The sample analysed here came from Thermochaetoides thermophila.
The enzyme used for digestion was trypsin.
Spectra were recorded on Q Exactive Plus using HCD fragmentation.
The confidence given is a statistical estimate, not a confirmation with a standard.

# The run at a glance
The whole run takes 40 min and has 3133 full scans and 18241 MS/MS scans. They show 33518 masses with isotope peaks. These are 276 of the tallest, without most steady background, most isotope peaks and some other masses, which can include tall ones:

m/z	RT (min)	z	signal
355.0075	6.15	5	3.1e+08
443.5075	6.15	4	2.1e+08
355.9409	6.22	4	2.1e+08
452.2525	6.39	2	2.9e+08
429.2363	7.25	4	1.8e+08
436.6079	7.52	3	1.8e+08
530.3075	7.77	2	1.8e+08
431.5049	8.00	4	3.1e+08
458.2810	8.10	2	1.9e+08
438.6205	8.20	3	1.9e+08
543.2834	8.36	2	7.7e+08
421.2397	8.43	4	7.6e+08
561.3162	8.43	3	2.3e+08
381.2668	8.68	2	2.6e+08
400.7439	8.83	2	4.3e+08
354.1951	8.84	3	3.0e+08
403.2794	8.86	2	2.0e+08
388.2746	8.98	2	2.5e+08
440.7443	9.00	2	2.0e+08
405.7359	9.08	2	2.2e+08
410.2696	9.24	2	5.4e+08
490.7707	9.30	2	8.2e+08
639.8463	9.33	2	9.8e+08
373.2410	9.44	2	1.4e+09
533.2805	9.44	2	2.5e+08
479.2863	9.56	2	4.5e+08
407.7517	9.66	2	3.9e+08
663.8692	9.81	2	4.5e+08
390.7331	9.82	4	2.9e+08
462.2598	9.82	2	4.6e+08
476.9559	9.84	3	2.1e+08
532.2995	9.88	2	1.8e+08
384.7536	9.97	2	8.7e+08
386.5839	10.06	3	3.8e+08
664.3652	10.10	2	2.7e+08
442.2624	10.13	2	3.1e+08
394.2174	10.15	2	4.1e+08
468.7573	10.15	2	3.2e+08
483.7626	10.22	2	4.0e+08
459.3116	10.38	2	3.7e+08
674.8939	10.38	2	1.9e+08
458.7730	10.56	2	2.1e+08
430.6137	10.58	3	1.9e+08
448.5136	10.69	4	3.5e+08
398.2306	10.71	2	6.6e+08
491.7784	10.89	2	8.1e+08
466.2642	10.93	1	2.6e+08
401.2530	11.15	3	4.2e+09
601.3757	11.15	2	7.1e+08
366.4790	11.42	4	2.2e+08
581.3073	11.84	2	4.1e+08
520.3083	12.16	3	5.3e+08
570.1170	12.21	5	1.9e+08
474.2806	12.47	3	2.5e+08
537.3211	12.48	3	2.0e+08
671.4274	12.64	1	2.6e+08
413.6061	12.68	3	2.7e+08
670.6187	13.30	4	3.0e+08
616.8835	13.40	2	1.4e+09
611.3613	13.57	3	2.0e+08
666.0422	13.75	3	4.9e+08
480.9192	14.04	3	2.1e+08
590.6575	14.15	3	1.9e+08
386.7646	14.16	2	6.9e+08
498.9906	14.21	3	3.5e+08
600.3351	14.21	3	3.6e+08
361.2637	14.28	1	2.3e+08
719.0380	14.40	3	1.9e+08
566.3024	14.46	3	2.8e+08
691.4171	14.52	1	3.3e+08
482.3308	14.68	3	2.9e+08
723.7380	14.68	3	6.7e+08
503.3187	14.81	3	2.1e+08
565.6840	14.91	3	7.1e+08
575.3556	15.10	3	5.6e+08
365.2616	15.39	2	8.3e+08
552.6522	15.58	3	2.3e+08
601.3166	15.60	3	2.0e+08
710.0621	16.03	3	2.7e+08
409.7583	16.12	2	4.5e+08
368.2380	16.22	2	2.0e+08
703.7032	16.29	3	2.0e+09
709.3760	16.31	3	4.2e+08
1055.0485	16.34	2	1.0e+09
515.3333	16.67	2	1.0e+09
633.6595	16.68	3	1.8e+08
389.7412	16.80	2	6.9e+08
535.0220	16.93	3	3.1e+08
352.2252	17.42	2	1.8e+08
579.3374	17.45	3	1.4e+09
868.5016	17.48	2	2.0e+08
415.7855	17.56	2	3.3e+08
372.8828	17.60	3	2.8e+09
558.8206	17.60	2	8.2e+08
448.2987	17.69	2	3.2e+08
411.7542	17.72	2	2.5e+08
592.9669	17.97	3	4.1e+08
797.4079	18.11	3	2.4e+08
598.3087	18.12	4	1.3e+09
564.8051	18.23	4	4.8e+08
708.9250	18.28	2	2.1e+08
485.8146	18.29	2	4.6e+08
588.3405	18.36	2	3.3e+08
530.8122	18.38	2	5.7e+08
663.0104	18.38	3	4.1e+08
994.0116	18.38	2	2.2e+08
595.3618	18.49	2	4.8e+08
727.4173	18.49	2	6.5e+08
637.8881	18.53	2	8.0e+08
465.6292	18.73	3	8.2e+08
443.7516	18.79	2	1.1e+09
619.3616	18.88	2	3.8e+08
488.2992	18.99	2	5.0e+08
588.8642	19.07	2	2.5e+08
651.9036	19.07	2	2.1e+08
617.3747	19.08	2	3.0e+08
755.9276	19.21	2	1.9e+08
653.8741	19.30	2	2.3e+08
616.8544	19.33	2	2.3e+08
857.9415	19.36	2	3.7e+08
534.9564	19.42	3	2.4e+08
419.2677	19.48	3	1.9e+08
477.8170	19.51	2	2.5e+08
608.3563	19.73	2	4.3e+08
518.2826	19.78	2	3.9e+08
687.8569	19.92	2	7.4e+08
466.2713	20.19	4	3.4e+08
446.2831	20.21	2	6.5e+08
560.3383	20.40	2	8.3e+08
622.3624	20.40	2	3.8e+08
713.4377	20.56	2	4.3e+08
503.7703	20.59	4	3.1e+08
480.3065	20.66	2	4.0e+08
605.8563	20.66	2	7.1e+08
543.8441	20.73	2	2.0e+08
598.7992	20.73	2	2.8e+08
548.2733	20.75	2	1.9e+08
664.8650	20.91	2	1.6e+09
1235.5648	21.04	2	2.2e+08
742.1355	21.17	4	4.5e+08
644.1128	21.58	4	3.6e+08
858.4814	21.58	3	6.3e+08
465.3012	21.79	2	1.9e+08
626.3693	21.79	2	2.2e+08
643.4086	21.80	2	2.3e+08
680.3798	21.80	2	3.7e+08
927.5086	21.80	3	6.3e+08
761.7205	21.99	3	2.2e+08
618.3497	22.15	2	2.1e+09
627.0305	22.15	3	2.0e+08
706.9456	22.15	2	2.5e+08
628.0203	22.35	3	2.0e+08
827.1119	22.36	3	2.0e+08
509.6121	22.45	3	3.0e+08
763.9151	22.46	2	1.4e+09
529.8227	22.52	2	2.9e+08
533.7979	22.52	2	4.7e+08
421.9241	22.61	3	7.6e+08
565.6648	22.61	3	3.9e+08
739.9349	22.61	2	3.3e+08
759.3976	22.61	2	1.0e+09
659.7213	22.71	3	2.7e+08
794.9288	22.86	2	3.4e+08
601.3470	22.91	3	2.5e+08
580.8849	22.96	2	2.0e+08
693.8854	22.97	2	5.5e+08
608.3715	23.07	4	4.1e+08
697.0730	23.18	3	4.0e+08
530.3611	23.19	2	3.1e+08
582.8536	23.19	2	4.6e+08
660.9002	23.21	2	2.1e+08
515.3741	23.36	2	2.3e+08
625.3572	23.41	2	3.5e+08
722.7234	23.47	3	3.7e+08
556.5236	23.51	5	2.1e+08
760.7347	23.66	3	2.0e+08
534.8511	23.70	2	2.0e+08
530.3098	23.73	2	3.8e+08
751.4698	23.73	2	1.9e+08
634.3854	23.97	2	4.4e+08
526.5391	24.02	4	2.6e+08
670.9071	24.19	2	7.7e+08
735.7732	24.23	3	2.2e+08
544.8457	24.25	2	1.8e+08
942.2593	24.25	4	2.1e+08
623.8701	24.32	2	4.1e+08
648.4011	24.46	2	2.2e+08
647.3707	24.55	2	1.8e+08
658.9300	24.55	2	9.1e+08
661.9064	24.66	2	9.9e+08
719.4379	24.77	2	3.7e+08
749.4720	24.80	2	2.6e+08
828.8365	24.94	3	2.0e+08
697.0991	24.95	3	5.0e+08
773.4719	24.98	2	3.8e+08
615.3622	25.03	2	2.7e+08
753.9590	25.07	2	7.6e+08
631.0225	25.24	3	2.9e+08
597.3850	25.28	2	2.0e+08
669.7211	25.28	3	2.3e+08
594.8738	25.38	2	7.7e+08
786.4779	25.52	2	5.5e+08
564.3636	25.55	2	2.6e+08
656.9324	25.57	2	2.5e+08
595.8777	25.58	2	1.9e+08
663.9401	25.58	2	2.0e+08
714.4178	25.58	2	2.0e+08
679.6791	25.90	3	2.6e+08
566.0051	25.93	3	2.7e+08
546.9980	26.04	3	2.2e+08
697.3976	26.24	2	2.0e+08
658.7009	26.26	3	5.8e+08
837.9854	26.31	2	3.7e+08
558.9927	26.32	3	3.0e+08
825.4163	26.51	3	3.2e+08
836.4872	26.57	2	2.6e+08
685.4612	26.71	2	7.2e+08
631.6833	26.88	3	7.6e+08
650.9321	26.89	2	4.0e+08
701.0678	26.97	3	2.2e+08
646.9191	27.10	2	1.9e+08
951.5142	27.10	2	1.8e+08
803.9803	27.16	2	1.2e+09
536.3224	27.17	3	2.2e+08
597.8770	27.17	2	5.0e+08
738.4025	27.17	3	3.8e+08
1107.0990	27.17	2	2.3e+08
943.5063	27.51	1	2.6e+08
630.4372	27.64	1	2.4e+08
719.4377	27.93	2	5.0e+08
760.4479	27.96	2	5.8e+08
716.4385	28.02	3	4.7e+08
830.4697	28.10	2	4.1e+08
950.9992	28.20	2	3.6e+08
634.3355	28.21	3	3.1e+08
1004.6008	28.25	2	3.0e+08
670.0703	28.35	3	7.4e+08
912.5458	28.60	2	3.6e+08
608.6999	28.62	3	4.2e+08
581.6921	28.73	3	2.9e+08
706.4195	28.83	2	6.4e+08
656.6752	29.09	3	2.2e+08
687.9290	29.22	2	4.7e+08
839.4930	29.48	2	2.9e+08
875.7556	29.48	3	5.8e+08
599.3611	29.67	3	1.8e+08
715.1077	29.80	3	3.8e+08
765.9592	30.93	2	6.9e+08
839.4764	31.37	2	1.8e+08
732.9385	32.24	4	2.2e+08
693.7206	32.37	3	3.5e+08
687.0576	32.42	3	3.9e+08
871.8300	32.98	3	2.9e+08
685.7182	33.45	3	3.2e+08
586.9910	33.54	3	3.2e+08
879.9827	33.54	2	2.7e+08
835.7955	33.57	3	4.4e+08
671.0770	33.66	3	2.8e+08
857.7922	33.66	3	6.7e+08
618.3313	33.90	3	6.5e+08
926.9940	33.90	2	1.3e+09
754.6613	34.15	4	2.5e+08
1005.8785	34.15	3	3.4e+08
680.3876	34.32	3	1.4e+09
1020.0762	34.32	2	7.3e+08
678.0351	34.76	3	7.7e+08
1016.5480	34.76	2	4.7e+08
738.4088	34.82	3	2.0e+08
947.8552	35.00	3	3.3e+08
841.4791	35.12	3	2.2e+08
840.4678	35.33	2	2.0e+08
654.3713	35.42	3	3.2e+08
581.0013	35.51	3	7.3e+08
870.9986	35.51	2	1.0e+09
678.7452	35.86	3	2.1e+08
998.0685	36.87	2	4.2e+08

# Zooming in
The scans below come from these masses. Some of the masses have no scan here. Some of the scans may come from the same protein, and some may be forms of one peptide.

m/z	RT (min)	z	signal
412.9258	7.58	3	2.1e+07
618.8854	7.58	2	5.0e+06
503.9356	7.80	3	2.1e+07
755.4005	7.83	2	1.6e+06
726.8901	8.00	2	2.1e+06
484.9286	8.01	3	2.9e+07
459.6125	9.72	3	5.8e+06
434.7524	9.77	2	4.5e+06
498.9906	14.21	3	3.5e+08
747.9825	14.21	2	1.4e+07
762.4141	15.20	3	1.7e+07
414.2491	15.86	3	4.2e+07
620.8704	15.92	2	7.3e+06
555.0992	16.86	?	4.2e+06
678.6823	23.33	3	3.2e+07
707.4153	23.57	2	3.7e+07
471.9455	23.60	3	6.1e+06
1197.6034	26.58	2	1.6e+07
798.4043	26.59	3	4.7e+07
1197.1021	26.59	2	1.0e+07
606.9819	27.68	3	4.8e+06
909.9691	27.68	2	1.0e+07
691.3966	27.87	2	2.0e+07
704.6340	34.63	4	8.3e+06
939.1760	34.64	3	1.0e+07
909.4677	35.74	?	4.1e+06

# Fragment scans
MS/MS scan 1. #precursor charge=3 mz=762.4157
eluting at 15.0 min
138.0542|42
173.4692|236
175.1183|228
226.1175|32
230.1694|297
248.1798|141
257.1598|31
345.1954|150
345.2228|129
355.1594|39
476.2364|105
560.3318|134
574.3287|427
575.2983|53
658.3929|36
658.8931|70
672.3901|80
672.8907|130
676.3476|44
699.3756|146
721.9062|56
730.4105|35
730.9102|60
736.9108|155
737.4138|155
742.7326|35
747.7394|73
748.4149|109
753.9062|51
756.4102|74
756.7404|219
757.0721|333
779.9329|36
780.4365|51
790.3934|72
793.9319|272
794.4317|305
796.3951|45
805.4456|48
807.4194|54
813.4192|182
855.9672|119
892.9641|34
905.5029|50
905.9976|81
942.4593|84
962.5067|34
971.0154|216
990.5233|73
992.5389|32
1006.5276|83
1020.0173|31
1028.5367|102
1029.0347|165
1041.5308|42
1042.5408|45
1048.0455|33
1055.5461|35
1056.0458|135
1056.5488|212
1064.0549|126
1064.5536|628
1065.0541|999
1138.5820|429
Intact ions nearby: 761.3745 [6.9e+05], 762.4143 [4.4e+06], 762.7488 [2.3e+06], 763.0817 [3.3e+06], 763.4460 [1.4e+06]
Putative peptide: [TMT6plex]-DMVTNK[TMT6plex]PVENPQEAVR, 99%
What each peak is:
175.1183  y1
226.1175  internal PQ
230.1694  cleaved tag
257.1598  y2-NH3
345.1954  b1
345.2228  y3
355.1594  internal PQE
476.2364  b2
574.3287  b6^2+
575.2983  b3
672.3901  b8^2+
672.8907  b8^2+ isotope
676.3476  b4
699.3756  y6
736.9108  b9^2+
737.4138  b9^2+ isotope
748.4149  y11^2+
756.4102  precursor-H2O^3+
756.7404  precursor-NH3^3+
757.0721  precursor-NH3^3+ isotope
790.3934  b5
793.9319  b10^2+
794.4317  b10^2+ isotope
796.3951  y7-NH3
805.4456  y12^2+
813.4192  y7
855.9672  y13^2+
905.5029  y14^2+
905.9976  y14^2+ isotope
942.4593  y8
971.0154  b13^2+
1006.5276  b14^2+
1041.5308  y9
1042.5408  y9 isotope
1138.5820  y10

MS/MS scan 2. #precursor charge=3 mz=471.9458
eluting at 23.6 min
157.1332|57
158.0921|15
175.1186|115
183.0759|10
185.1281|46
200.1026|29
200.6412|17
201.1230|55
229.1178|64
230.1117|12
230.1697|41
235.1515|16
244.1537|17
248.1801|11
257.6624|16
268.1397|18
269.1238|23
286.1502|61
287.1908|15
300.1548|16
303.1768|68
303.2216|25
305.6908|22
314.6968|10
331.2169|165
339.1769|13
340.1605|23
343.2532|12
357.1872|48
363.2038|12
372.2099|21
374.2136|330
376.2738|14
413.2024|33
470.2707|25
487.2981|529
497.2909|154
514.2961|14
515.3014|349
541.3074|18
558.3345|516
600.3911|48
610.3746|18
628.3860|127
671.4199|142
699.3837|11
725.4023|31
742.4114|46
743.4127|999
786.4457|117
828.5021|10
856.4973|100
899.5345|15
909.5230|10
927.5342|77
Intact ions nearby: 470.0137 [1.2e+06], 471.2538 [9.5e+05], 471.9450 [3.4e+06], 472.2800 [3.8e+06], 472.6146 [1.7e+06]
Putative peptide: [TMT6plex]-TPSLDLALAQR, 99%
What each peak is:
157.1332  internal LA-CO
158.0921  y1-NH3
175.1186  y1
185.1281  internal LA
200.1026  internal AQ
201.1230  internal SL
229.1178  internal LD
230.1697  cleaved tag
244.1537  y4^2+
286.1502  y2-NH3
300.1548  internal DLA
303.1768  y2
303.2216  a1
331.2169  b1
357.1872  y3-NH3
374.2136  y3
413.2024  internal PSLD
470.2707  y4-NH3
487.2981  y4
497.2909  b3-H2O
515.3014  b3
541.3074  y5-NH3
558.3345  y5
600.3911  a4
610.3746  b4-H2O
628.3860  b4
671.4199  y6
725.4023  b5-H2O
743.4127  b5
786.4457  y7
828.5021  a6
856.4973  b6
899.5345  y8
909.5230  b7-H2O
927.5342  b7

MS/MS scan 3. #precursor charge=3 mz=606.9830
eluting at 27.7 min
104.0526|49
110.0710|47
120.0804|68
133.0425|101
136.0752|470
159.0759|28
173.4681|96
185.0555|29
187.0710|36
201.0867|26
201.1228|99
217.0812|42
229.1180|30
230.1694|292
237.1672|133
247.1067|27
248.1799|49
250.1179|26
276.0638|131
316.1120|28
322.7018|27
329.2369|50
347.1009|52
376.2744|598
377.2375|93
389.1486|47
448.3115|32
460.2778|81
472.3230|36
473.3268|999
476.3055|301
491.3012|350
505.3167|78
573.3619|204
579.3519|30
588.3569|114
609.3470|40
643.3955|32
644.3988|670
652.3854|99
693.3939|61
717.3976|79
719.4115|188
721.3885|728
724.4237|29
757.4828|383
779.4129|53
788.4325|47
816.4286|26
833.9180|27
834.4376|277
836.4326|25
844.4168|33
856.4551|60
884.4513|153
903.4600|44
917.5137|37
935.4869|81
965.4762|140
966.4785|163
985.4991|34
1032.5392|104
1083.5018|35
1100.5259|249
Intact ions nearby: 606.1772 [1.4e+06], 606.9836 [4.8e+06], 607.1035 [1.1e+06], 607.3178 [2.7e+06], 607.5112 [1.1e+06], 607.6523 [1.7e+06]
Putative peptide: [TMT6plex]-FVMNYTDIDDK[TMT6plex], 99%
What each peak is:
104.0526  imm M
120.0804  imm F
136.0752  imm Y
201.1228  internal DI-CO
217.0812  internal TD
229.1180  internal DI
230.1694  cleaved tag
376.2744  y1
377.2375  b1
448.3115  a2
476.3055  b2
491.3012  y2
579.3519  a3
693.3939  a4
719.4115  y4
721.3885  b4
816.4286  y5-H2O
834.4376  y5
856.4551  a5
884.4513  b5
935.4869  y6
985.4991  b6
1083.5018  b7-NH3
1100.5259  b7

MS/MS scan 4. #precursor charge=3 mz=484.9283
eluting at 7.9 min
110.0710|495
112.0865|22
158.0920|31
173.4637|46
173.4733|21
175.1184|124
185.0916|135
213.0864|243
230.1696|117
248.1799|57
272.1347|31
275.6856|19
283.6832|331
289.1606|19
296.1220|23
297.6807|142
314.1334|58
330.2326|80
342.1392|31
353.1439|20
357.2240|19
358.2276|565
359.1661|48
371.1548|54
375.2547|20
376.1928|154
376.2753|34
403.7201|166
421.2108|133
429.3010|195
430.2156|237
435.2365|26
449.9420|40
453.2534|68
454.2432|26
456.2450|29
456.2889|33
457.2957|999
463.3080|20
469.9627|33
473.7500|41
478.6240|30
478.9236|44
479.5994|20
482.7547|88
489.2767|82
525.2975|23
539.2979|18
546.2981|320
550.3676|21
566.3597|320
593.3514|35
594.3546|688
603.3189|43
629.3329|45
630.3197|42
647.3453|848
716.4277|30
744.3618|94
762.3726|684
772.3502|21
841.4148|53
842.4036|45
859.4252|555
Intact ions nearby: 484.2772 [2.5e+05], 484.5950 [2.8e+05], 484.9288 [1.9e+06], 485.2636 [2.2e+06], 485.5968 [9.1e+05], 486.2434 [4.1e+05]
Putative peptide: [TMT6plex]-QVHPDTGISNR, 99%
What each peak is:
110.0710  imm H
112.0865  imm R-NH3
158.0920  y1-NH3
175.1184  y1
185.0916  internal PD-CO
213.0864  internal PD
230.1696  cleaved tag
272.1347  y2-NH3
289.1606  y2
296.1220  internal PDT-H2O
297.6807  b3^2+
314.1334  internal PDT
330.2326  a1
358.2276  b1
359.1661  y3-NH3
371.1548  internal PDTG
376.1928  y3
403.7201  b5^2+
421.2108  y8-H2O^2+
429.3010  a2
430.2156  y8^2+
454.2432  b6^2+
457.2957  b2
473.7500  b7-H2O^2+
478.9236  precursor-H2O^3+
482.7547  b7^2+
489.2767  y4
539.2979  b8^2+
546.2981  y5
566.3597  a3
594.3546  b3
629.3329  y6-H2O
630.3197  y6-NH3
647.3453  y6
744.3618  y7-H2O
762.3726  y7
841.4148  y8-H2O
842.4036  y8-NH3
859.4252  y8

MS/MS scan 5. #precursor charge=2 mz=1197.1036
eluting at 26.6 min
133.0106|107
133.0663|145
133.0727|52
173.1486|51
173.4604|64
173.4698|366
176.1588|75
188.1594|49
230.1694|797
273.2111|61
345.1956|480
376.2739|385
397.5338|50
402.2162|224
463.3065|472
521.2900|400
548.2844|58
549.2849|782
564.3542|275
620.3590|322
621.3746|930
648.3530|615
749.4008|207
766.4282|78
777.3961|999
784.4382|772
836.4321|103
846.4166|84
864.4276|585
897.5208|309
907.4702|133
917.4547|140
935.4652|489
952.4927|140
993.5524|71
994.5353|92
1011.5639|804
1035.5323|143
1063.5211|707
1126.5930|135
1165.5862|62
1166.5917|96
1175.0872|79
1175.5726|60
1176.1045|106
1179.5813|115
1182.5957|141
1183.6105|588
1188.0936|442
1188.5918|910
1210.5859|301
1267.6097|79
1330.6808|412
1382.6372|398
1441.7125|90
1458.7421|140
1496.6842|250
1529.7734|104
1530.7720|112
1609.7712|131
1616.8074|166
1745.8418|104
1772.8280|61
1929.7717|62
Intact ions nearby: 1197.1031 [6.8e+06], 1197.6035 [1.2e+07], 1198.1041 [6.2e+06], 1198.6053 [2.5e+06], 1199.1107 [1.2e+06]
Putative peptide: [TMT6plex]-DGFVESAQFGDNLYGTSK[TMT6plex], 99%
What each peak is:
230.1694  cleaved tag
345.1956  b1
376.2739  y1
402.2162  b2
463.3065  y2
521.2900  a3
549.2849  b3
564.3542  y3
620.3590  a4
621.3746  y4
648.3530  b4
749.4008  a5
766.4282  y5-H2O
777.3961  b5
784.4382  y5
836.4321  a6
846.4166  b6-H2O
864.4276  b6
897.5208  y6
907.4702  a7
917.4547  b7-H2O
935.4652  b7
993.5524  y7-H2O
994.5353  y7-NH3
1011.5639  y7
1035.5323  a8
1063.5211  b8
1126.5930  y8
1166.5917  y9-NH3
1182.5957  a9
1183.6105  y9
1188.0936  precursor-H2O^2+
1188.5918  precursor-NH3^2+
1210.5859  b9
1267.6097  b10
1330.6808  y10
1382.6372  b11
1441.7125  y11-NH3
1458.7421  y11
1496.6842  b12
1529.7734  y12
1530.7720  y12 isotope
1609.7712  b13
1616.8074  y13
1745.8418  y14
1772.8280  b14

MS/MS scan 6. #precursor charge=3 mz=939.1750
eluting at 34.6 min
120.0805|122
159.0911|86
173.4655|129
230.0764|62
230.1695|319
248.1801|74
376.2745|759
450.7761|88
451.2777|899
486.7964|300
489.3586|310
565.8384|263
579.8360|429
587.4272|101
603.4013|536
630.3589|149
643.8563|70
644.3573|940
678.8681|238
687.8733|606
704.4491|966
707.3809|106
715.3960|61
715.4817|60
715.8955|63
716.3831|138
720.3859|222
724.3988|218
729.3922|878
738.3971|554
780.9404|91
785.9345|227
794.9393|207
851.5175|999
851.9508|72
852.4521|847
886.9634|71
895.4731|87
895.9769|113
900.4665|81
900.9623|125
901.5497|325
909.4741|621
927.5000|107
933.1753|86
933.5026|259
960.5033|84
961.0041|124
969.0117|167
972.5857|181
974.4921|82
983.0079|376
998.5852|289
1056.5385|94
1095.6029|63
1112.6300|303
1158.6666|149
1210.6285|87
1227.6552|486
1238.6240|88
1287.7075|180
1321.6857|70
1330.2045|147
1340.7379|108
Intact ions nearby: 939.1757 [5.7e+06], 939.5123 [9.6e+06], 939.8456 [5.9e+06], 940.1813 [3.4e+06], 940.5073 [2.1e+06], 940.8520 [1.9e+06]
Putative peptide: [TMT6plex]-K[TMT6plex]QADAWESTIDNFFTNIK[TMT6plex], 99%
What each peak is:
120.0805  imm F
159.0911  imm W
230.0764  internal DN
230.1695  cleaved tag
376.2745  y1
451.2777  b4^2+
486.7964  b5^2+
489.3586  y2
579.8360  b6^2+
587.4272  b1
603.4013  y3
644.3573  b7^2+
678.8681  b8-H2O^2+
687.8733  b8^2+
704.4491  y4
715.4817  b2
729.3922  b9-H2O^2+
738.3971  b9^2+
785.9345  b10-H2O^2+
794.9393  b10^2+
851.5175  y5
852.4521  b11^2+
900.4665  b12-H2O^2+
900.9623  b12-NH3^2+
901.5497  b4
909.4741  b12^2+
933.1753  precursor-H2O^3+
933.5026  precursor-NH3^3+
972.5857  b5
974.4921  b13-NH3^2+
983.0079  b13^2+
998.5852  y6
1056.5385  b14^2+
1095.6029  y7-NH3
1112.6300  y7
1158.6666  b6
1210.6285  y8-NH3
1227.6552  y8
1287.7075  b7
1340.7379  y9

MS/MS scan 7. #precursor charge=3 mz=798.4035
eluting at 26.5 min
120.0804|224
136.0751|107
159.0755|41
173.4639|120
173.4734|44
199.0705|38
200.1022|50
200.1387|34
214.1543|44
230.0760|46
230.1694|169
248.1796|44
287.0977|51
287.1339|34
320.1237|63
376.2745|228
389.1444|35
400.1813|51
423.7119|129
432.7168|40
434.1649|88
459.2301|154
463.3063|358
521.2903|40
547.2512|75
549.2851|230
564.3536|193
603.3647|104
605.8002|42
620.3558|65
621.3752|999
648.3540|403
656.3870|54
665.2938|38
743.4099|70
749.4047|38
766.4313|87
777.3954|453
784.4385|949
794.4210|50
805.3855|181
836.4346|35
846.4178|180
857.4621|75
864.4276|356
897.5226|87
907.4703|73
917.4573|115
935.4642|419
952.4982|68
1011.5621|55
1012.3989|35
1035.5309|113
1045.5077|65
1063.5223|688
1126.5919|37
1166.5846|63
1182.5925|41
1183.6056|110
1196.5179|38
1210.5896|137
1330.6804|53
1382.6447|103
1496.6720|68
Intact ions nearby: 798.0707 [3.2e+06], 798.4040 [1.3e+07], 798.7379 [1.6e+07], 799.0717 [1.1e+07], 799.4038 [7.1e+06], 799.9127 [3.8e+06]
Same neutral mass as scan 5, at another charge and at about the same time. Shared peaks include scan 5's y3, y4, y5, y6, y7, y8, y9 and y10.
Putative peptide: [TMT6plex]-DGFVESAQFGDNLYGTSK[TMT6plex], 99%
What each peak is:
120.0804  imm F
136.0751  imm Y
159.0755  internal SA
200.1022  internal AQ
230.0760  internal DN
230.1694  cleaved tag
287.0977  internal GDN
287.1339  internal SAQ
320.1237  internal FGD
376.2745  y1
400.1813  internal GDNL
434.1649  internal FGDN
463.3063  y2
521.2903  a3
549.2851  b3
564.3536  y3
603.3647  y4-H2O
620.3558  a4
621.3752  y4
648.3540  b4
749.4047  a5
766.4313  y5-H2O
777.3954  b5
784.4385  y5
836.4346  a6
846.4178  b6-H2O
864.4276  b6
897.5226  y6
907.4703  a7
917.4573  b7-H2O
935.4642  b7
1011.5621  y7
1035.5309  a8
1045.5077  b8-H2O
1063.5223  b8
1126.5919  y8
1166.5846  y9-NH3
1182.5925  a9
1183.6056  y9
1210.5896  b9
1330.6804  y10
1382.6447  b11
1496.6720  b12

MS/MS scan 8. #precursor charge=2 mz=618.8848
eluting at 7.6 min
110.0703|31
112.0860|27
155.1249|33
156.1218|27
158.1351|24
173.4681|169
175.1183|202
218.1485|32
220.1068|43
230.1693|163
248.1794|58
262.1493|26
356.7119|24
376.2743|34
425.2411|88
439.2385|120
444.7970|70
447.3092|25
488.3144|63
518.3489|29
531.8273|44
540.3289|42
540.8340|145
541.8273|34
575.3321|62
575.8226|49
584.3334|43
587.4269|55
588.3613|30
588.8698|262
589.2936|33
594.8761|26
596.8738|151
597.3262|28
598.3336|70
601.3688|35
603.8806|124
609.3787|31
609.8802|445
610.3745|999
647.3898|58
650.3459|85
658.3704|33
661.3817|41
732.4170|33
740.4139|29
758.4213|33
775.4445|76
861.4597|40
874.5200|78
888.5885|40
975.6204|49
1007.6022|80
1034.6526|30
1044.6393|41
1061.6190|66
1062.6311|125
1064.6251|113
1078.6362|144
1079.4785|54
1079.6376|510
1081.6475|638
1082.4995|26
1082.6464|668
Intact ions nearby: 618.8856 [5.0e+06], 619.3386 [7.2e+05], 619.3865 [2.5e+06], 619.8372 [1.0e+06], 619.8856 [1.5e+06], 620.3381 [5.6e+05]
Putative peptide: [TMT6plex]-K[TMT6plex]STISSR, 95%
What each peak is:
112.0860  imm R-NH3
175.1183  y1
230.1693  cleaved tag
262.1493  y2
444.7970  b4^2+
488.3144  b5^2+
531.8273  b6^2+
587.4269  b1
609.8802  precursor-H2O^2+
610.3745  precursor-NH3^2+
650.3459  y6
888.5885  b4
975.6204  b5
1044.6393  b6-H2O

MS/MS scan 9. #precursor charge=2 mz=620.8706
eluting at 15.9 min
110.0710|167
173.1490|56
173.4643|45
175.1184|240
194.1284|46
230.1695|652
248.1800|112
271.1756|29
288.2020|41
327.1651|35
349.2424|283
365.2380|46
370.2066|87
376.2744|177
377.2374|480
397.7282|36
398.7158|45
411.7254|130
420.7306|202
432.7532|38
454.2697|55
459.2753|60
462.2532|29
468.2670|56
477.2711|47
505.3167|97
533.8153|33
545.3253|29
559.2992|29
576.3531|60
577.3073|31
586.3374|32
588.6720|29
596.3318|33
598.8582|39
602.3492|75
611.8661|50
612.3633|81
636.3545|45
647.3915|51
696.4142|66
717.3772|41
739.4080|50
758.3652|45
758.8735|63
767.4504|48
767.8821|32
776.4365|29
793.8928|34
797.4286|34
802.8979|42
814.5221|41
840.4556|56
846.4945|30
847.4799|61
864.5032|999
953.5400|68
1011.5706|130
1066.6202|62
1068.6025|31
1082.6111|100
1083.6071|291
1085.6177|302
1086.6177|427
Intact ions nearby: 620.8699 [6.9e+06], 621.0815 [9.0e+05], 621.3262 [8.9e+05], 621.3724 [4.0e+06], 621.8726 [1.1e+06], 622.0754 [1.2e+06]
Putative peptide: [TMT6plex]-FPAGHTIIR, 99%
What each peak is:
110.0710  imm H
175.1184  y1
230.1695  cleaved tag
271.1756  y2-NH3
288.2020  y2
349.2424  a1
370.2066  b5^2+
377.2374  b1
411.7254  b6-H2O^2+
420.7306  b6^2+
432.7532  y8^2+
468.2670  b7-H2O^2+
477.2711  b7^2+
533.8153  b8^2+
545.3253  b3
577.3073  internal PAGHTI
602.3492  b4
611.8661  precursor-H2O^2+
612.3633  precursor-NH3^2+
696.4142  y6
739.4080  b5
767.4504  y7
840.4556  b6
846.4945  y8-H2O
847.4799  y8-NH3
864.5032  y8
953.5400  b7
1066.6202  b8

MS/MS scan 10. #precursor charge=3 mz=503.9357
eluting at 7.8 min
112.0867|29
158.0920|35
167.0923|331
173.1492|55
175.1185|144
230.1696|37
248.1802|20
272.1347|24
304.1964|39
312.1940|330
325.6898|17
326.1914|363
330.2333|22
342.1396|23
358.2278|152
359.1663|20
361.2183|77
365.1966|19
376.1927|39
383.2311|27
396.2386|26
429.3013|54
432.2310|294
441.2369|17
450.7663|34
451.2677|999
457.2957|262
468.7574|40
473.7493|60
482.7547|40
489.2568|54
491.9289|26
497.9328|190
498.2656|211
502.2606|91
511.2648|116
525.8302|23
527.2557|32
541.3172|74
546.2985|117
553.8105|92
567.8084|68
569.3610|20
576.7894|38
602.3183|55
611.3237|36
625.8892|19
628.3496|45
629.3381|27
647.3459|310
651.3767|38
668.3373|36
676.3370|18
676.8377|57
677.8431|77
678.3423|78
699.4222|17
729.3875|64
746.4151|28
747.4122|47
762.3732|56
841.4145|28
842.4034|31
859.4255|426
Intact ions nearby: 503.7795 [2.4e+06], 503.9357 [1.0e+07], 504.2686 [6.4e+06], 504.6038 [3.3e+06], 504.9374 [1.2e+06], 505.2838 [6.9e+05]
Against scan 4, this peptide measures about 57.02 Da heavier. Shared peaks include that scan's b1, b2, y1, y3, y5, y6, y7 and y8. Shifted by that mass, divided by the ion's charge: that scan's b3 to 651.3767, b3^2+ to 326.1914, b5^2+ to 432.2310, b6^2+ to 482.7547, b7^2+ to 511.2648.
Putative peptide: [TMT6plex]-QVH[Carbamidomethyl]PDTGISNR, 90%
What each peak is:
112.0867  imm R-NH3
158.0920  y1-NH3
175.1185  y1
230.1696  cleaved tag
272.1347  y2-NH3
326.1914  b3^2+
330.2333  a1
358.2278  b1
359.1663  y3-NH3
376.1927  y3
429.3013  a2
432.2310  b5^2+
457.2957  b2
473.7493  b6-H2O^2+
482.7547  b6^2+
497.9328  precursor-H2O^3+
498.2656  precursor-NH3^3+
502.2606  b7-H2O^2+
511.2648  b7^2+
527.2557  y9^2+
546.2985  y5
567.8084  b8^2+
576.7894  y10^2+
602.3183  b9-H2O^2+
611.3237  b9^2+
629.3381  y6-H2O
647.3459  y6
651.3767  b3
762.3732  y7
841.4145  y8-H2O
842.4034  y8-NH3
859.4255  y8

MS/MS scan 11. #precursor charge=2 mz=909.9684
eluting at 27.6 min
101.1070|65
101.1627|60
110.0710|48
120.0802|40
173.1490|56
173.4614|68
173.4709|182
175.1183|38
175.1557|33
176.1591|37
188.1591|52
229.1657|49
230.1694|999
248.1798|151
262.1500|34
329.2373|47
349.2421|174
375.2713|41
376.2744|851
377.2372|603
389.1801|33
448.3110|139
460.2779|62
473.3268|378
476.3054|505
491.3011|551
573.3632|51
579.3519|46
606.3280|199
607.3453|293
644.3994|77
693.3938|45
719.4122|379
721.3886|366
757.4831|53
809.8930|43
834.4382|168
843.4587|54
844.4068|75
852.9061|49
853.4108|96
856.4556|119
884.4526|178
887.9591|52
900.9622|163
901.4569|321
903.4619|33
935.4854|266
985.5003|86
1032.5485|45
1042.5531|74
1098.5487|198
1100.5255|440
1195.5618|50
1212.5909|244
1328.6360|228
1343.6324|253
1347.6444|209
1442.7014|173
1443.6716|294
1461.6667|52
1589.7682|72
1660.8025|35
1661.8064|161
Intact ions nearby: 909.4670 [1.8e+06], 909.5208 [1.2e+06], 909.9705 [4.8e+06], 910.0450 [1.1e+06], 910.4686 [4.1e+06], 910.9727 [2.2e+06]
Same neutral mass as scan 3, in a different charge state and at about the same time. Recurring here: scan 3's b5, b6, b7, y1, y2, y4, y5 and y6.
Putative peptide: [TMT6plex]-FVMNYTDIDDK[TMT6plex], 99%
What each peak is:
120.0802  imm F
230.1694  cleaved tag
349.2421  a1
376.2744  y1
377.2372  b1
448.3110  a2
476.3054  b2
491.3011  y2
579.3519  a3
606.3280  y3
607.3453  b3
693.3938  a4
719.4122  y4
721.3886  b4
834.4382  y5
856.4556  a5
884.4526  b5
900.9622  precursor-H2O^2+
901.4569  precursor-NH3^2+
935.4854  y6
985.5003  b6
1098.5487  y7
1100.5255  b7
1195.5618  y8-NH3
1212.5909  y8
1328.6360  b9
1343.6324  y9
1442.7014  y10
1443.6716  b10

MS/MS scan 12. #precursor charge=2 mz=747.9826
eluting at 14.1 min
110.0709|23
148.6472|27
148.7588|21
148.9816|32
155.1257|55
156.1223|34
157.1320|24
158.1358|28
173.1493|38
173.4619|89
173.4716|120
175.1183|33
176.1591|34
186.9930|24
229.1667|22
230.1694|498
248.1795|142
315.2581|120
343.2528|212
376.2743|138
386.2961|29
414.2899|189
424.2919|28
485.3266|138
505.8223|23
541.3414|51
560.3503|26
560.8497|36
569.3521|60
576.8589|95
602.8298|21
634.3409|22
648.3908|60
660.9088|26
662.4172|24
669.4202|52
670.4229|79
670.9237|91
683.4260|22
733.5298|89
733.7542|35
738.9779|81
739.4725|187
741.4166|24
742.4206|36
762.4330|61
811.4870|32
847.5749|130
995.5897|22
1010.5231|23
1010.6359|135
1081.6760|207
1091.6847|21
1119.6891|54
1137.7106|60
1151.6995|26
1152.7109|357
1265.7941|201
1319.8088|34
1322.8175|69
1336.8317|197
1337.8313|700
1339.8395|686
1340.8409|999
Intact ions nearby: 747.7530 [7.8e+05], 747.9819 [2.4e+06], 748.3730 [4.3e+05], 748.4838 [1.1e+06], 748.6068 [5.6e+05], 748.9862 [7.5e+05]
Putative peptide: [TMT6plex]-LAAYNK[TMT6plex]K[TMT6plex], 99%
What each peak is:
230.1694  cleaved tag
315.2581  a1
343.2528  b1
376.2743  y1
386.2961  a2
414.2899  b2
485.3266  b3
505.8223  y4^2+
541.3414  y5^2+
560.3503  b6^2+
576.8589  y6^2+
648.3908  b4
733.5298  y2
738.9779  precursor-H2O^2+
739.4725  precursor-NH3^2+
762.4330  b5
847.5749  y3
1010.6359  y4
1081.6760  y5
1119.6891  b6
1152.7109  y6

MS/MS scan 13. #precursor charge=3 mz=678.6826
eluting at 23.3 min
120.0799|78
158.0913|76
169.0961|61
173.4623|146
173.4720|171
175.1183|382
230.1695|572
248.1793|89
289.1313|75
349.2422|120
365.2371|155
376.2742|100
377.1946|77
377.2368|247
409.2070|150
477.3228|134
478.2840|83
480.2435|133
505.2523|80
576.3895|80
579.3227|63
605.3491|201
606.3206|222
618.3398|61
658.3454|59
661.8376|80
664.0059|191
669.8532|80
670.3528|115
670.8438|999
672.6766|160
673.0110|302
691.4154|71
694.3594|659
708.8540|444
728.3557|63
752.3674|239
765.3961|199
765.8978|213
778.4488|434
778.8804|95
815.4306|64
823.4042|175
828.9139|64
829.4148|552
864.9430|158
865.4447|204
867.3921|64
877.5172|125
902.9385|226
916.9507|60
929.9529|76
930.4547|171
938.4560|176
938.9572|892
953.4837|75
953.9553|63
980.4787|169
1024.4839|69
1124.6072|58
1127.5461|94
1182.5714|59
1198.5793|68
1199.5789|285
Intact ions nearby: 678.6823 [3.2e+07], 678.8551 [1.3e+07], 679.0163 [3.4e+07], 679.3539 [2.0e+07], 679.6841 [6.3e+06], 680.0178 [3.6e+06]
Putative peptide: unidentified

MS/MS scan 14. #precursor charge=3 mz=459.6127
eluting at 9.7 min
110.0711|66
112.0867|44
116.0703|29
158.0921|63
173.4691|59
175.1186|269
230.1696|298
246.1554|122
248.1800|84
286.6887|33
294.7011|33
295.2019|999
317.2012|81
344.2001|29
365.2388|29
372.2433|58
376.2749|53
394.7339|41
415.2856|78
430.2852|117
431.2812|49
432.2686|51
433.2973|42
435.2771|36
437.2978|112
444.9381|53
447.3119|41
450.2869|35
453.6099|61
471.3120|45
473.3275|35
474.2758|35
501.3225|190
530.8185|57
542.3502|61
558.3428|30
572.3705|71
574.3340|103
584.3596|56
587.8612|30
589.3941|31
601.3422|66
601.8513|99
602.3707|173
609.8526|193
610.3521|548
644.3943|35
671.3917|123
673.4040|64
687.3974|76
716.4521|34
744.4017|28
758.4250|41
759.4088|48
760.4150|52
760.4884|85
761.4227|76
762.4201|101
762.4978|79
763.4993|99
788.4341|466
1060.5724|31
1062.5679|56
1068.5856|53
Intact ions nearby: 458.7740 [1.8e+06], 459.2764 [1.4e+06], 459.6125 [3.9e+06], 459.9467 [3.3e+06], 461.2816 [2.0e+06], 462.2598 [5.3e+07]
Putative peptide: [TMT6plex]-SLATADGK[TMT6plex]R, 99%
What each peak is:
112.0867  imm R-NH3
158.0921  y1-NH3
175.1186  y1
230.1696  cleaved tag
286.6887  y3-NH3^2+
295.2019  y3^2+
317.2012  b1
344.2001  y4-NH3^2+
415.2856  internal GK[TMT6plex]
430.2852  b2
453.6099  precursor-H2O^3+
473.3275  a3
474.2758  y7^2+
501.3225  b3
530.8185  y8^2+
572.3705  y3-NH3
584.3596  b4-H2O
589.3941  y3
602.3707  b4
673.4040  b5
687.3974  y4-NH3
788.4341  b6

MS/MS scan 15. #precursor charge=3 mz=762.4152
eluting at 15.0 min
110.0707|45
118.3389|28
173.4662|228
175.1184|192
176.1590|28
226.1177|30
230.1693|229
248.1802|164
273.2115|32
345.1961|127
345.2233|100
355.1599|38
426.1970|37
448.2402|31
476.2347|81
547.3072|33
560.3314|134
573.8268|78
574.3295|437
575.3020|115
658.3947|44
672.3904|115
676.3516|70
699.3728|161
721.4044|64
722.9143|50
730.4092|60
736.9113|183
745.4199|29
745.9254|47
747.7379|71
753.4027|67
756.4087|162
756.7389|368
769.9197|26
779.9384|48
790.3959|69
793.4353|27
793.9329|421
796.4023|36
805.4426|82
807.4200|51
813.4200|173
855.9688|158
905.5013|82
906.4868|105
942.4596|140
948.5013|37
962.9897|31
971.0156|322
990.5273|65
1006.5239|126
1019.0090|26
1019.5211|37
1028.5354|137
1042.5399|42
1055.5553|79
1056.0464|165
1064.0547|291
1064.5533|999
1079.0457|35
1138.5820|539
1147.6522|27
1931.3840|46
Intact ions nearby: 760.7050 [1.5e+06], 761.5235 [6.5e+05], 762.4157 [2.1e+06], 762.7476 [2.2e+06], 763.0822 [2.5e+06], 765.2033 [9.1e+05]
The same precursor as scan 1 and at about the same time. The peaks in common include that scan's y3, y6, y7, y8, y10, y12^2+, y13^2+ and y14^2+.
Putative peptide: [TMT6plex]-DMVTNK[TMT6plex]PVENPQEAVR, 99%
What each peak is:
175.1184  y1
226.1177  internal PQ
230.1693  cleaved tag
345.1961  b1
345.2233  y3
355.1599  internal PQE
426.1970  internal PQEA
448.2402  a2
476.2347  b2
547.3072  a3
574.3295  b6^2+
575.3020  b3
672.3904  b8^2+
676.3516  b4
699.3728  y6
736.9113  b9^2+
756.4087  precursor-H2O^3+
756.7389  precursor-NH3^3+
790.3959  b5
793.9329  b10^2+
805.4426  y12^2+
813.4200  y7
855.9688  y13^2+
905.5013  y14^2+
906.4868  b12^2+
942.4596  y8
971.0156  b13^2+
1006.5239  b14^2+
1138.5820  y10
1147.6522  b6

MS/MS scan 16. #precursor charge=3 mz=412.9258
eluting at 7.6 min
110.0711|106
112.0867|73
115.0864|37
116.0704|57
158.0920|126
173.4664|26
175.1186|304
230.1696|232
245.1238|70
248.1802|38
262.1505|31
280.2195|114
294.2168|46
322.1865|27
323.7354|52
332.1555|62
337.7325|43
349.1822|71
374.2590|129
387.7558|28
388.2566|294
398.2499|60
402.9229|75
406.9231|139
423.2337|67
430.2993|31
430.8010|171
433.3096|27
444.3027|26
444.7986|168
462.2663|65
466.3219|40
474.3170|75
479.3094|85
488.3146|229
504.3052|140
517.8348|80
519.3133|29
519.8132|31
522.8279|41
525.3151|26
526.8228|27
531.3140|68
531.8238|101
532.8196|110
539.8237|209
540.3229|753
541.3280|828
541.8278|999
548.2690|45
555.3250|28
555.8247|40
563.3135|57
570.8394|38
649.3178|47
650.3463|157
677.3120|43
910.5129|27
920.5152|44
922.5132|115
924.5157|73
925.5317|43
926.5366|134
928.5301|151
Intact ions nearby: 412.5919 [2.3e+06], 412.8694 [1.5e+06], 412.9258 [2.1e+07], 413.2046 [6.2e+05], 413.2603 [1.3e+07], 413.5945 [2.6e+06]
Same neutral mass as scan 8, in a different charge state and at about the same time. The peaks in common include that scan's b4^2+, b5^2+, y1, y2 and y6.
Putative peptide: [TMT6plex]-K[TMT6plex]STISSR, 99%
What each peak is:
112.0867  imm R-NH3
158.0920  y1-NH3
175.1186  y1
230.1696  cleaved tag
245.1238  y2-NH3
262.1505  y2
294.2168  b1^2+
332.1555  y3-NH3
337.7325  b2^2+
349.1822  y3
388.2566  b3^2+
406.9231  precursor-H2O^3+
444.7986  b4^2+
462.2663  y4
479.3094  b5-H2O^2+
488.3146  b5^2+
522.8279  b6-H2O^2+
563.3135  y5
650.3463  y6

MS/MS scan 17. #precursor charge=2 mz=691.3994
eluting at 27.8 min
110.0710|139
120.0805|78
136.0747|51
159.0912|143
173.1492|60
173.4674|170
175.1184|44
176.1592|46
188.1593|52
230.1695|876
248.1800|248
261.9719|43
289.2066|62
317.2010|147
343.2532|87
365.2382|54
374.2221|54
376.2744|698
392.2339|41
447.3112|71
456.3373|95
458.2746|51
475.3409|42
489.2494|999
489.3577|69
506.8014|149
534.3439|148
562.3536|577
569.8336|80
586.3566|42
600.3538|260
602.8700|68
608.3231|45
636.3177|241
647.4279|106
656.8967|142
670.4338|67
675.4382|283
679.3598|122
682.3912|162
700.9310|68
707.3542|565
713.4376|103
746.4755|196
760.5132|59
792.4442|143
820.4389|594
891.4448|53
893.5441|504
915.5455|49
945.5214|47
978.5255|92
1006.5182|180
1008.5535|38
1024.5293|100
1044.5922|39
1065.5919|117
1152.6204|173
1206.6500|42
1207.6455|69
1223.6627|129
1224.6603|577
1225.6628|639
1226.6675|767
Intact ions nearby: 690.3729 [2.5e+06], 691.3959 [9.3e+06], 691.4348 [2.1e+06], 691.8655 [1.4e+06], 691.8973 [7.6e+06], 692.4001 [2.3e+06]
Putative peptide: [TMT6plex]-SGDFALWK[TMT6plex], 99%
What each peak is:
120.0805  imm F
159.0912  imm W
230.1695  cleaved tag
289.2066  a1
317.2010  b1
374.2221  b2
376.2744  y1
489.2494  b3
562.3536  y2
608.3231  a4
636.3177  b4
675.4382  y3
679.3598  a5
682.3912  precursor-H2O^2+
707.3542  b5
746.4755  y4
792.4442  a6
820.4389  b6
893.5441  y5
978.5255  a7
1006.5182  b7
1065.5919  y7

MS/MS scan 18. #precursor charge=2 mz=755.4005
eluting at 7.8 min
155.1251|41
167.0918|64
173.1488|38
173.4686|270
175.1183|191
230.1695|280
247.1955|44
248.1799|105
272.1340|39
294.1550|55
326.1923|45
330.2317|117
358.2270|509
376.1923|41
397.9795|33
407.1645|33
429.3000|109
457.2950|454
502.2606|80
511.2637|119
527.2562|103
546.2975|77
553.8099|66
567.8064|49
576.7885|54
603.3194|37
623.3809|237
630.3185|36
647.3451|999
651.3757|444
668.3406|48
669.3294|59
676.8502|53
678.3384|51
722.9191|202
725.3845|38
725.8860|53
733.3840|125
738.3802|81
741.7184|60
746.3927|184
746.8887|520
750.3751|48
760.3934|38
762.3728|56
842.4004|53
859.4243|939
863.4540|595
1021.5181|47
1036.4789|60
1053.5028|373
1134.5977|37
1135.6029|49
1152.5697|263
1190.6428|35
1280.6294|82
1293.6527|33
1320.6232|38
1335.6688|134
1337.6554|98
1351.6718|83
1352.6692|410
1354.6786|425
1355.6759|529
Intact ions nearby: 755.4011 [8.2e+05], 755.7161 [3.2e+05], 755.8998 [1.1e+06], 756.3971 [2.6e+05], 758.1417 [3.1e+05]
Same neutral mass as scan 10, at another charge and at about the same time. Recurring here: scan 10's y1, y3, y5, y6, y7, y8, y9^2+ and y10^2+.
Putative peptide: [TMT6plex]-QVH[Carbamidomethyl]PDTGISNR, 90%
What each peak is:
175.1183  y1
230.1695  cleaved tag
272.1340  y2-NH3
294.1550  internal VH[Carbamidomethyl]
330.2317  a1
358.2270  b1
376.1923  y3
407.1645  internal H[Carbamidomethyl]PD
429.3000  a2
457.2950  b2
502.2606  b7-H2O^2+
511.2637  b7^2+
527.2562  y9^2+
546.2975  y5
567.8064  b8^2+
576.7885  y10^2+
623.3809  a3
630.3185  y6-NH3
647.3451  y6
651.3757  b3
668.3406  b10^2+
746.3927  precursor-H2O^2+
746.8887  precursor-NH3^2+
762.3728  y7
842.4004  y8-NH3
859.4243  y8
863.4540  b5
1021.5181  b7
1036.4789  y9-NH3
1053.5028  y9
1134.5977  b8
1135.6029  b8 isotope
1152.5697  y10
1335.6688  b10

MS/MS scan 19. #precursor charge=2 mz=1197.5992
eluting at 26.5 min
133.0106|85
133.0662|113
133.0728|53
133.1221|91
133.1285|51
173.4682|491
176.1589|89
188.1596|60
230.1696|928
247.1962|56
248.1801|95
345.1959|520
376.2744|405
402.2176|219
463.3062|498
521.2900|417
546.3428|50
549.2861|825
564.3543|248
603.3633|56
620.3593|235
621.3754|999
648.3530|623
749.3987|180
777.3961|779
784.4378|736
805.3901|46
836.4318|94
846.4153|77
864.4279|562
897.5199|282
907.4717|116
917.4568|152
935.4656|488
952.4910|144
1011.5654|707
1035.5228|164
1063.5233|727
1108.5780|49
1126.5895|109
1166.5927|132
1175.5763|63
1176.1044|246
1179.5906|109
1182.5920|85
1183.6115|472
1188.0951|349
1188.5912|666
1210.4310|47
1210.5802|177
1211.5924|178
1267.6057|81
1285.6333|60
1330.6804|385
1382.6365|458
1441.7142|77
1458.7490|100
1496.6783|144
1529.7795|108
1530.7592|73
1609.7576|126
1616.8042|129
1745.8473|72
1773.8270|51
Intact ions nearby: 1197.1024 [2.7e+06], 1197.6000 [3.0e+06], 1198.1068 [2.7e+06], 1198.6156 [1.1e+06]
Putative peptide: [TMT6plex]-DGFVESAQFGDNLYGTSK[TMT6plex] at M+1, 99%
What each peak is:
230.1696  cleaved tag
345.1959  b1
376.2744  y1
402.2176  b2
463.3062  y2
521.2900  a3
546.3428  y3-H2O
549.2861  b3
564.3543  y3
603.3633  y4-H2O
620.3593  a4
621.3754  y4
648.3530  b4
749.3987  a5
777.3961  b5
784.4378  y5
836.4318  a6
846.4153  b6-H2O
864.4279  b6
897.5199  y6
907.4717  a7
917.4568  b7-H2O
935.4656  b7
1011.5654  y7
1035.5228  a8
1063.5233  b8
1108.5780  y8-H2O
1126.5895  y8
1166.5927  y9-NH3
1182.5920  a9
1183.6115  y9
1188.0951  precursor-H2O^2+
1188.5912  precursor-NH3^2+
1210.5802  b9
1211.5924  b9 isotope
1267.6057  b10
1330.6804  y10
1382.6365  b11
1441.7142  y11-NH3
1458.7490  y11
1496.6783  b12
1529.7795  y12
1609.7576  b13
1616.8042  y13
1745.8473  y14

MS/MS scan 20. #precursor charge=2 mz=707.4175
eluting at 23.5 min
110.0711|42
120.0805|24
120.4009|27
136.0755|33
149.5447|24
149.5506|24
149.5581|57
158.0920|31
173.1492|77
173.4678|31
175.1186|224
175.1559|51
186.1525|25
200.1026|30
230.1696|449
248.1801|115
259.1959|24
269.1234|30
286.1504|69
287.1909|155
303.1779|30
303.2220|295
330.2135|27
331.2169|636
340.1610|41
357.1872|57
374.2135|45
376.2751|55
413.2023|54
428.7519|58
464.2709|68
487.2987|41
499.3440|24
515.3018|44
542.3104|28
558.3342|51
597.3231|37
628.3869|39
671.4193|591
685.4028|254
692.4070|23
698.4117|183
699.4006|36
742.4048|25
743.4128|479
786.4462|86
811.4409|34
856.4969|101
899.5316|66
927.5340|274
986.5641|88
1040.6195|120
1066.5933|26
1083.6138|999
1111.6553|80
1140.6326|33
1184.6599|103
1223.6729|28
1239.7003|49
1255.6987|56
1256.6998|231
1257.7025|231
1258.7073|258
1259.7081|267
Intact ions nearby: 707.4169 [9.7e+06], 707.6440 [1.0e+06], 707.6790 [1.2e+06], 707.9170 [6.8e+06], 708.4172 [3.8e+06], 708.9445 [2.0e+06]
The same neutral mass as scan 2, at another charge and at about the same time. Shared peaks include scan 2's y1, y2, y3, y4, y5, y6, y7 and y8.
Putative peptide: [TMT6plex]-TPSLDLALAQR, 99%
What each peak is:
158.0920  y1-NH3
175.1186  y1
200.1026  internal AQ
230.1696  cleaved tag
286.1504  y2-NH3
303.1779  y2
303.2220  a1
331.2169  b1
357.1872  y3-NH3
374.2135  y3
413.2023  internal PSLD
487.2987  y4
515.3018  b3
542.3104  y10^2+
558.3342  y5
597.3231  internal PSLDLA
628.3869  b4
671.4193  y6
698.4117  precursor-H2O^2+
743.4128  b5
786.4462  y7
856.4969  b6
899.5316  y8
927.5340  b7
986.5641  y9
1040.6195  b8
1066.5933  y10-NH3
1083.6138  y10
1111.6553  b9

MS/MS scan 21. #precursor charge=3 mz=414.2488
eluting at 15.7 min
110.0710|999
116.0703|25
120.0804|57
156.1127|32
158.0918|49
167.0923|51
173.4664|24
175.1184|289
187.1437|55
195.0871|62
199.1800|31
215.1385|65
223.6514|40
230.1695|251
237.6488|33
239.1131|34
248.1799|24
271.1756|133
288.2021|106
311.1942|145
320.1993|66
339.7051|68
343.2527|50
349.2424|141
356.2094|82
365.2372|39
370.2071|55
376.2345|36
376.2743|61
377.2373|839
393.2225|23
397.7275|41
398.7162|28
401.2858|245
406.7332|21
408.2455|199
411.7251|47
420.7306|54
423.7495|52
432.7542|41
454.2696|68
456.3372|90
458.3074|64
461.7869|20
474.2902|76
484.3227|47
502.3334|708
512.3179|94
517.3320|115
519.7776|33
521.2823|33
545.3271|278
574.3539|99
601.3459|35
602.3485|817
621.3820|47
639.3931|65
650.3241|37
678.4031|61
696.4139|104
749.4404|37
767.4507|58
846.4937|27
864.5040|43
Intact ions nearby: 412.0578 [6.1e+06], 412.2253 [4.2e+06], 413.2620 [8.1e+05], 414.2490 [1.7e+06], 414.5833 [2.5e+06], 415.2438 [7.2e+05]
The same neutral mass as scan 9, at another charge and at about the same time. Shared peaks include that scan's b5^2+, b6^2+, y1, y2, y6, y7, y8 and y8^2+.
Putative peptide: [TMT6plex]-FPAGHTIIR, 99%
What each peak is:
110.0710  imm H
120.0804  imm F
158.0918  y1-NH3
167.0923  internal GH-CO
175.1184  y1
187.1437  internal TI-CO
195.0871  internal GH
215.1385  internal TI
230.1695  cleaved tag
239.1131  internal HT
271.1756  y2-NH3
288.2021  y2
311.1942  y5-H2O^2+
320.1993  y5^2+
339.7051  y6-H2O^2+
349.2424  a1
370.2071  b5^2+
377.2373  b1
401.2858  y3
408.2455  precursor-H2O^3+
411.7251  b6-H2O^2+
420.7306  b6^2+
423.7495  y8-H2O^2+
432.7542  y8^2+
474.2902  b2
484.3227  y4-H2O
502.3334  y4
517.3320  a3
545.3271  b3
574.3539  a4
602.3485  b4
621.3820  y5-H2O
639.3931  y5
678.4031  y6-H2O
696.4139  y6
749.4404  y7-H2O
767.4507  y7
846.4937  y8-H2O
864.5040  y8

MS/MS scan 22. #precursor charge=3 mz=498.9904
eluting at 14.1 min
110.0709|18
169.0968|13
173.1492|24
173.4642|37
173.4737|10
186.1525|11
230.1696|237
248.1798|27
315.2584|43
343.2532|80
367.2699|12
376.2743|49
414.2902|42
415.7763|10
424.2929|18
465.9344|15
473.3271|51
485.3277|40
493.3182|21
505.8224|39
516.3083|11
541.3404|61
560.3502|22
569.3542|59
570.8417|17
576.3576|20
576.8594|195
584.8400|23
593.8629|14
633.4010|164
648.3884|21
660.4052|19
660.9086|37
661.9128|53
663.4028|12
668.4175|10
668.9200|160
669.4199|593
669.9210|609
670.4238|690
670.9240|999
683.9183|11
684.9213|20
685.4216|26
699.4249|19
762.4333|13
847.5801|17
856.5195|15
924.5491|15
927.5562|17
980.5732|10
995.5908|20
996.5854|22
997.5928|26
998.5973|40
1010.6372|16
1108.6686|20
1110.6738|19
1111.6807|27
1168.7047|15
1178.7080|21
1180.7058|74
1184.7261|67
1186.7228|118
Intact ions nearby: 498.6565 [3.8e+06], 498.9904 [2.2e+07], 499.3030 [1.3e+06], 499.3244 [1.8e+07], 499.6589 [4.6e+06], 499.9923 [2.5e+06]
The same neutral mass as scan 12, in a different charge state and at about the same time. Recurring here: scan 12's b5, b6^2+, y1, y3, y4, y4^2+, y5^2+ and y6^2+.
Putative peptide: [TMT6plex]-LAAYNK[TMT6plex]K[TMT6plex], 90%
What each peak is:
230.1696  cleaved tag
315.2584  a1
343.2532  b1
367.2699  y2^2+
376.2743  y1
414.2902  b2
415.7763  y3-NH3^2+
424.2929  y3^2+
485.3277  b3
493.3182  precursor-NH3^3+
505.8224  y4^2+
541.3404  y5^2+
560.3502  b6^2+
576.8594  y6^2+
648.3884  b4
762.4333  b5
847.5801  y3
1010.6372  y4

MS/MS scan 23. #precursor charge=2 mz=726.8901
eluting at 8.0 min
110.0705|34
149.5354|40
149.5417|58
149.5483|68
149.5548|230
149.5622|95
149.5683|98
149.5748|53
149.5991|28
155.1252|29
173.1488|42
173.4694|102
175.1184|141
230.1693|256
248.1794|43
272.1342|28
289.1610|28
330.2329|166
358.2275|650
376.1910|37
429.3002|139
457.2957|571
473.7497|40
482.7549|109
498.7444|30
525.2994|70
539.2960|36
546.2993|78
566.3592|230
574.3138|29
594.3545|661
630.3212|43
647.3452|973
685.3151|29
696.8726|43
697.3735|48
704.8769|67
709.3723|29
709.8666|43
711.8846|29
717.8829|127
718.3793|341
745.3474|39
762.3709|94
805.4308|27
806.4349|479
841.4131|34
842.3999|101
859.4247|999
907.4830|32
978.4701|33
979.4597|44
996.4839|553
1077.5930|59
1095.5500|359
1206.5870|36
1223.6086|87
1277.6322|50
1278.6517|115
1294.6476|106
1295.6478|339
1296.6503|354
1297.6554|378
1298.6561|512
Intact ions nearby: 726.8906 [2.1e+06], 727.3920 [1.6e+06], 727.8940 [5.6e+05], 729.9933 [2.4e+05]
Same neutral mass as scan 4, at another charge and at about the same time. Recurring here: scan 4's b8^2+, y1, y2, y3, y5, y6, y7 and y8.
Putative peptide: [TMT6plex]-QVHPDTGISNR, 99%
What each peak is:
110.0705  imm H
175.1184  y1
230.1693  cleaved tag
272.1342  y2-NH3
289.1610  y2
330.2329  a1
358.2275  b1
376.1910  y3
429.3002  a2
457.2957  b2
473.7497  b7-H2O^2+
482.7549  b7^2+
498.7444  y9^2+
539.2960  b8^2+
546.2993  y5
566.3592  a3
594.3545  b3
630.3212  y6-NH3
647.3452  y6
717.8829  precursor-H2O^2+
718.3793  precursor-NH3^2+
745.3474  y7-NH3
762.3709  y7
806.4349  b5
841.4131  y8-H2O
842.3999  y8-NH3
859.4247  y8
907.4830  b6
978.4701  y9-H2O
979.4597  y9-NH3
996.4839  y9
1077.5930  b8
1095.5500  y10
1278.6517  b10

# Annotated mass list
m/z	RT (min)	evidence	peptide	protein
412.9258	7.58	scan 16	[TMT6plex]-K[TMT6plex]STISSR	Histone H2B (G0SAY2)
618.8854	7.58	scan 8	[TMT6plex]-K[TMT6plex]STISSR	Histone H2B (G0SAY2)
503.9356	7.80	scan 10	[TMT6plex]-QVH[Carbamidomethyl]PDTGISNR	Histone H2B (G0SAY2)
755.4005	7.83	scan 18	[TMT6plex]-QVH[Carbamidomethyl]PDTGISNR	Histone H2B (G0SAY2)
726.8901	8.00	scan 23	[TMT6plex]-QVHPDTGISNR	Histone H2B (G0SAY2)
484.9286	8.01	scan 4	[TMT6plex]-QVHPDTGISNR	Histone H2B (G0SAY2)
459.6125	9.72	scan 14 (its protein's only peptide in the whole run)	[TMT6plex]-SLATADGK[TMT6plex]R	ubiquitinyl hydrolase 1 (G0SEF8) (rests on one peptide)
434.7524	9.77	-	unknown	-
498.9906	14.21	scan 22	[TMT6plex]-LAAYNK[TMT6plex]K[TMT6plex]	Histone H2B (G0SAY2)
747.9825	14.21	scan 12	[TMT6plex]-LAAYNK[TMT6plex]K[TMT6plex]	Histone H2B (G0SAY2)
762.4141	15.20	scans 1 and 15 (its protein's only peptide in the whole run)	[TMT6plex]-DMVTNK[TMT6plex]PVENPQEAVR	Putative phosphoinositide binding protein (G0S7L6) (rests on one peptide)
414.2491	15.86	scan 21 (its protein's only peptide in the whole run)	[TMT6plex]-FPAGHTIIR	cAMP-dependent protein kinase regulatory subunit (G0SDM9) (rests on one peptide)
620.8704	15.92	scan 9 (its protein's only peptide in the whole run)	[TMT6plex]-FPAGHTIIR	cAMP-dependent protein kinase regulatory subunit (G0SDM9) (rests on one peptide)
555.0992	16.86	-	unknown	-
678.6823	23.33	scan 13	unknown	-
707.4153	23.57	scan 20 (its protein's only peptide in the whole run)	[TMT6plex]-TPSLDLALAQR	Small ribosomal subunit protein mS29 (G0SCH5) (rests on one peptide)
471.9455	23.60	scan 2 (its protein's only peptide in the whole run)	[TMT6plex]-TPSLDLALAQR	Small ribosomal subunit protein mS29 (G0SCH5) (rests on one peptide)
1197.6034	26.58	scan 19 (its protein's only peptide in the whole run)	[TMT6plex]-DGFVESAQFGDNLYGTSK[TMT6plex] at M+1	Guanylate kinase (G0S705) (rests on one peptide)
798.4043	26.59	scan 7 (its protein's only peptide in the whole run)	[TMT6plex]-DGFVESAQFGDNLYGTSK[TMT6plex]	Guanylate kinase (G0S705) (rests on one peptide)
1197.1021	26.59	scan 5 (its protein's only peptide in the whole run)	[TMT6plex]-DGFVESAQFGDNLYGTSK[TMT6plex]	Guanylate kinase (G0S705) (rests on one peptide)
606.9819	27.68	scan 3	[TMT6plex]-FVMNYTDIDDK[TMT6plex]	cysteine--tRNA ligase (G0SEM2)
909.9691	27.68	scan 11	[TMT6plex]-FVMNYTDIDDK[TMT6plex]	cysteine--tRNA ligase (G0SEM2)
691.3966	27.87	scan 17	[TMT6plex]-SGDFALWK[TMT6plex]	cysteine--tRNA ligase (G0SEM2)
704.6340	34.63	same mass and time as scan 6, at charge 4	[TMT6plex]-K[TMT6plex]QADAWESTIDNFFTNIK[TMT6plex]	cysteine--tRNA ligase (G0SEM2)
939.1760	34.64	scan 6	[TMT6plex]-K[TMT6plex]QADAWESTIDNFFTNIK[TMT6plex]	cysteine--tRNA ligase (G0SEM2)
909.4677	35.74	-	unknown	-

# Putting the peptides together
- Scans 3, 6, 11 and 17: 3 peptides of cysteine--tRNA ligase (CTHT_0064250, G0SEM2, Chaetomium thermophilum). These scans cover residues 172-182, 414-421 and 553-570 of its 907 residues.
- Scans 4, 8, 10, 12, 16, 18, 22 and 23: 3 peptides of Histone H2B (CTHT_0048210, G0SAY2, Chaetomium thermophilum). These scans cover residues 61-71 and 94-106 of its 140 residues.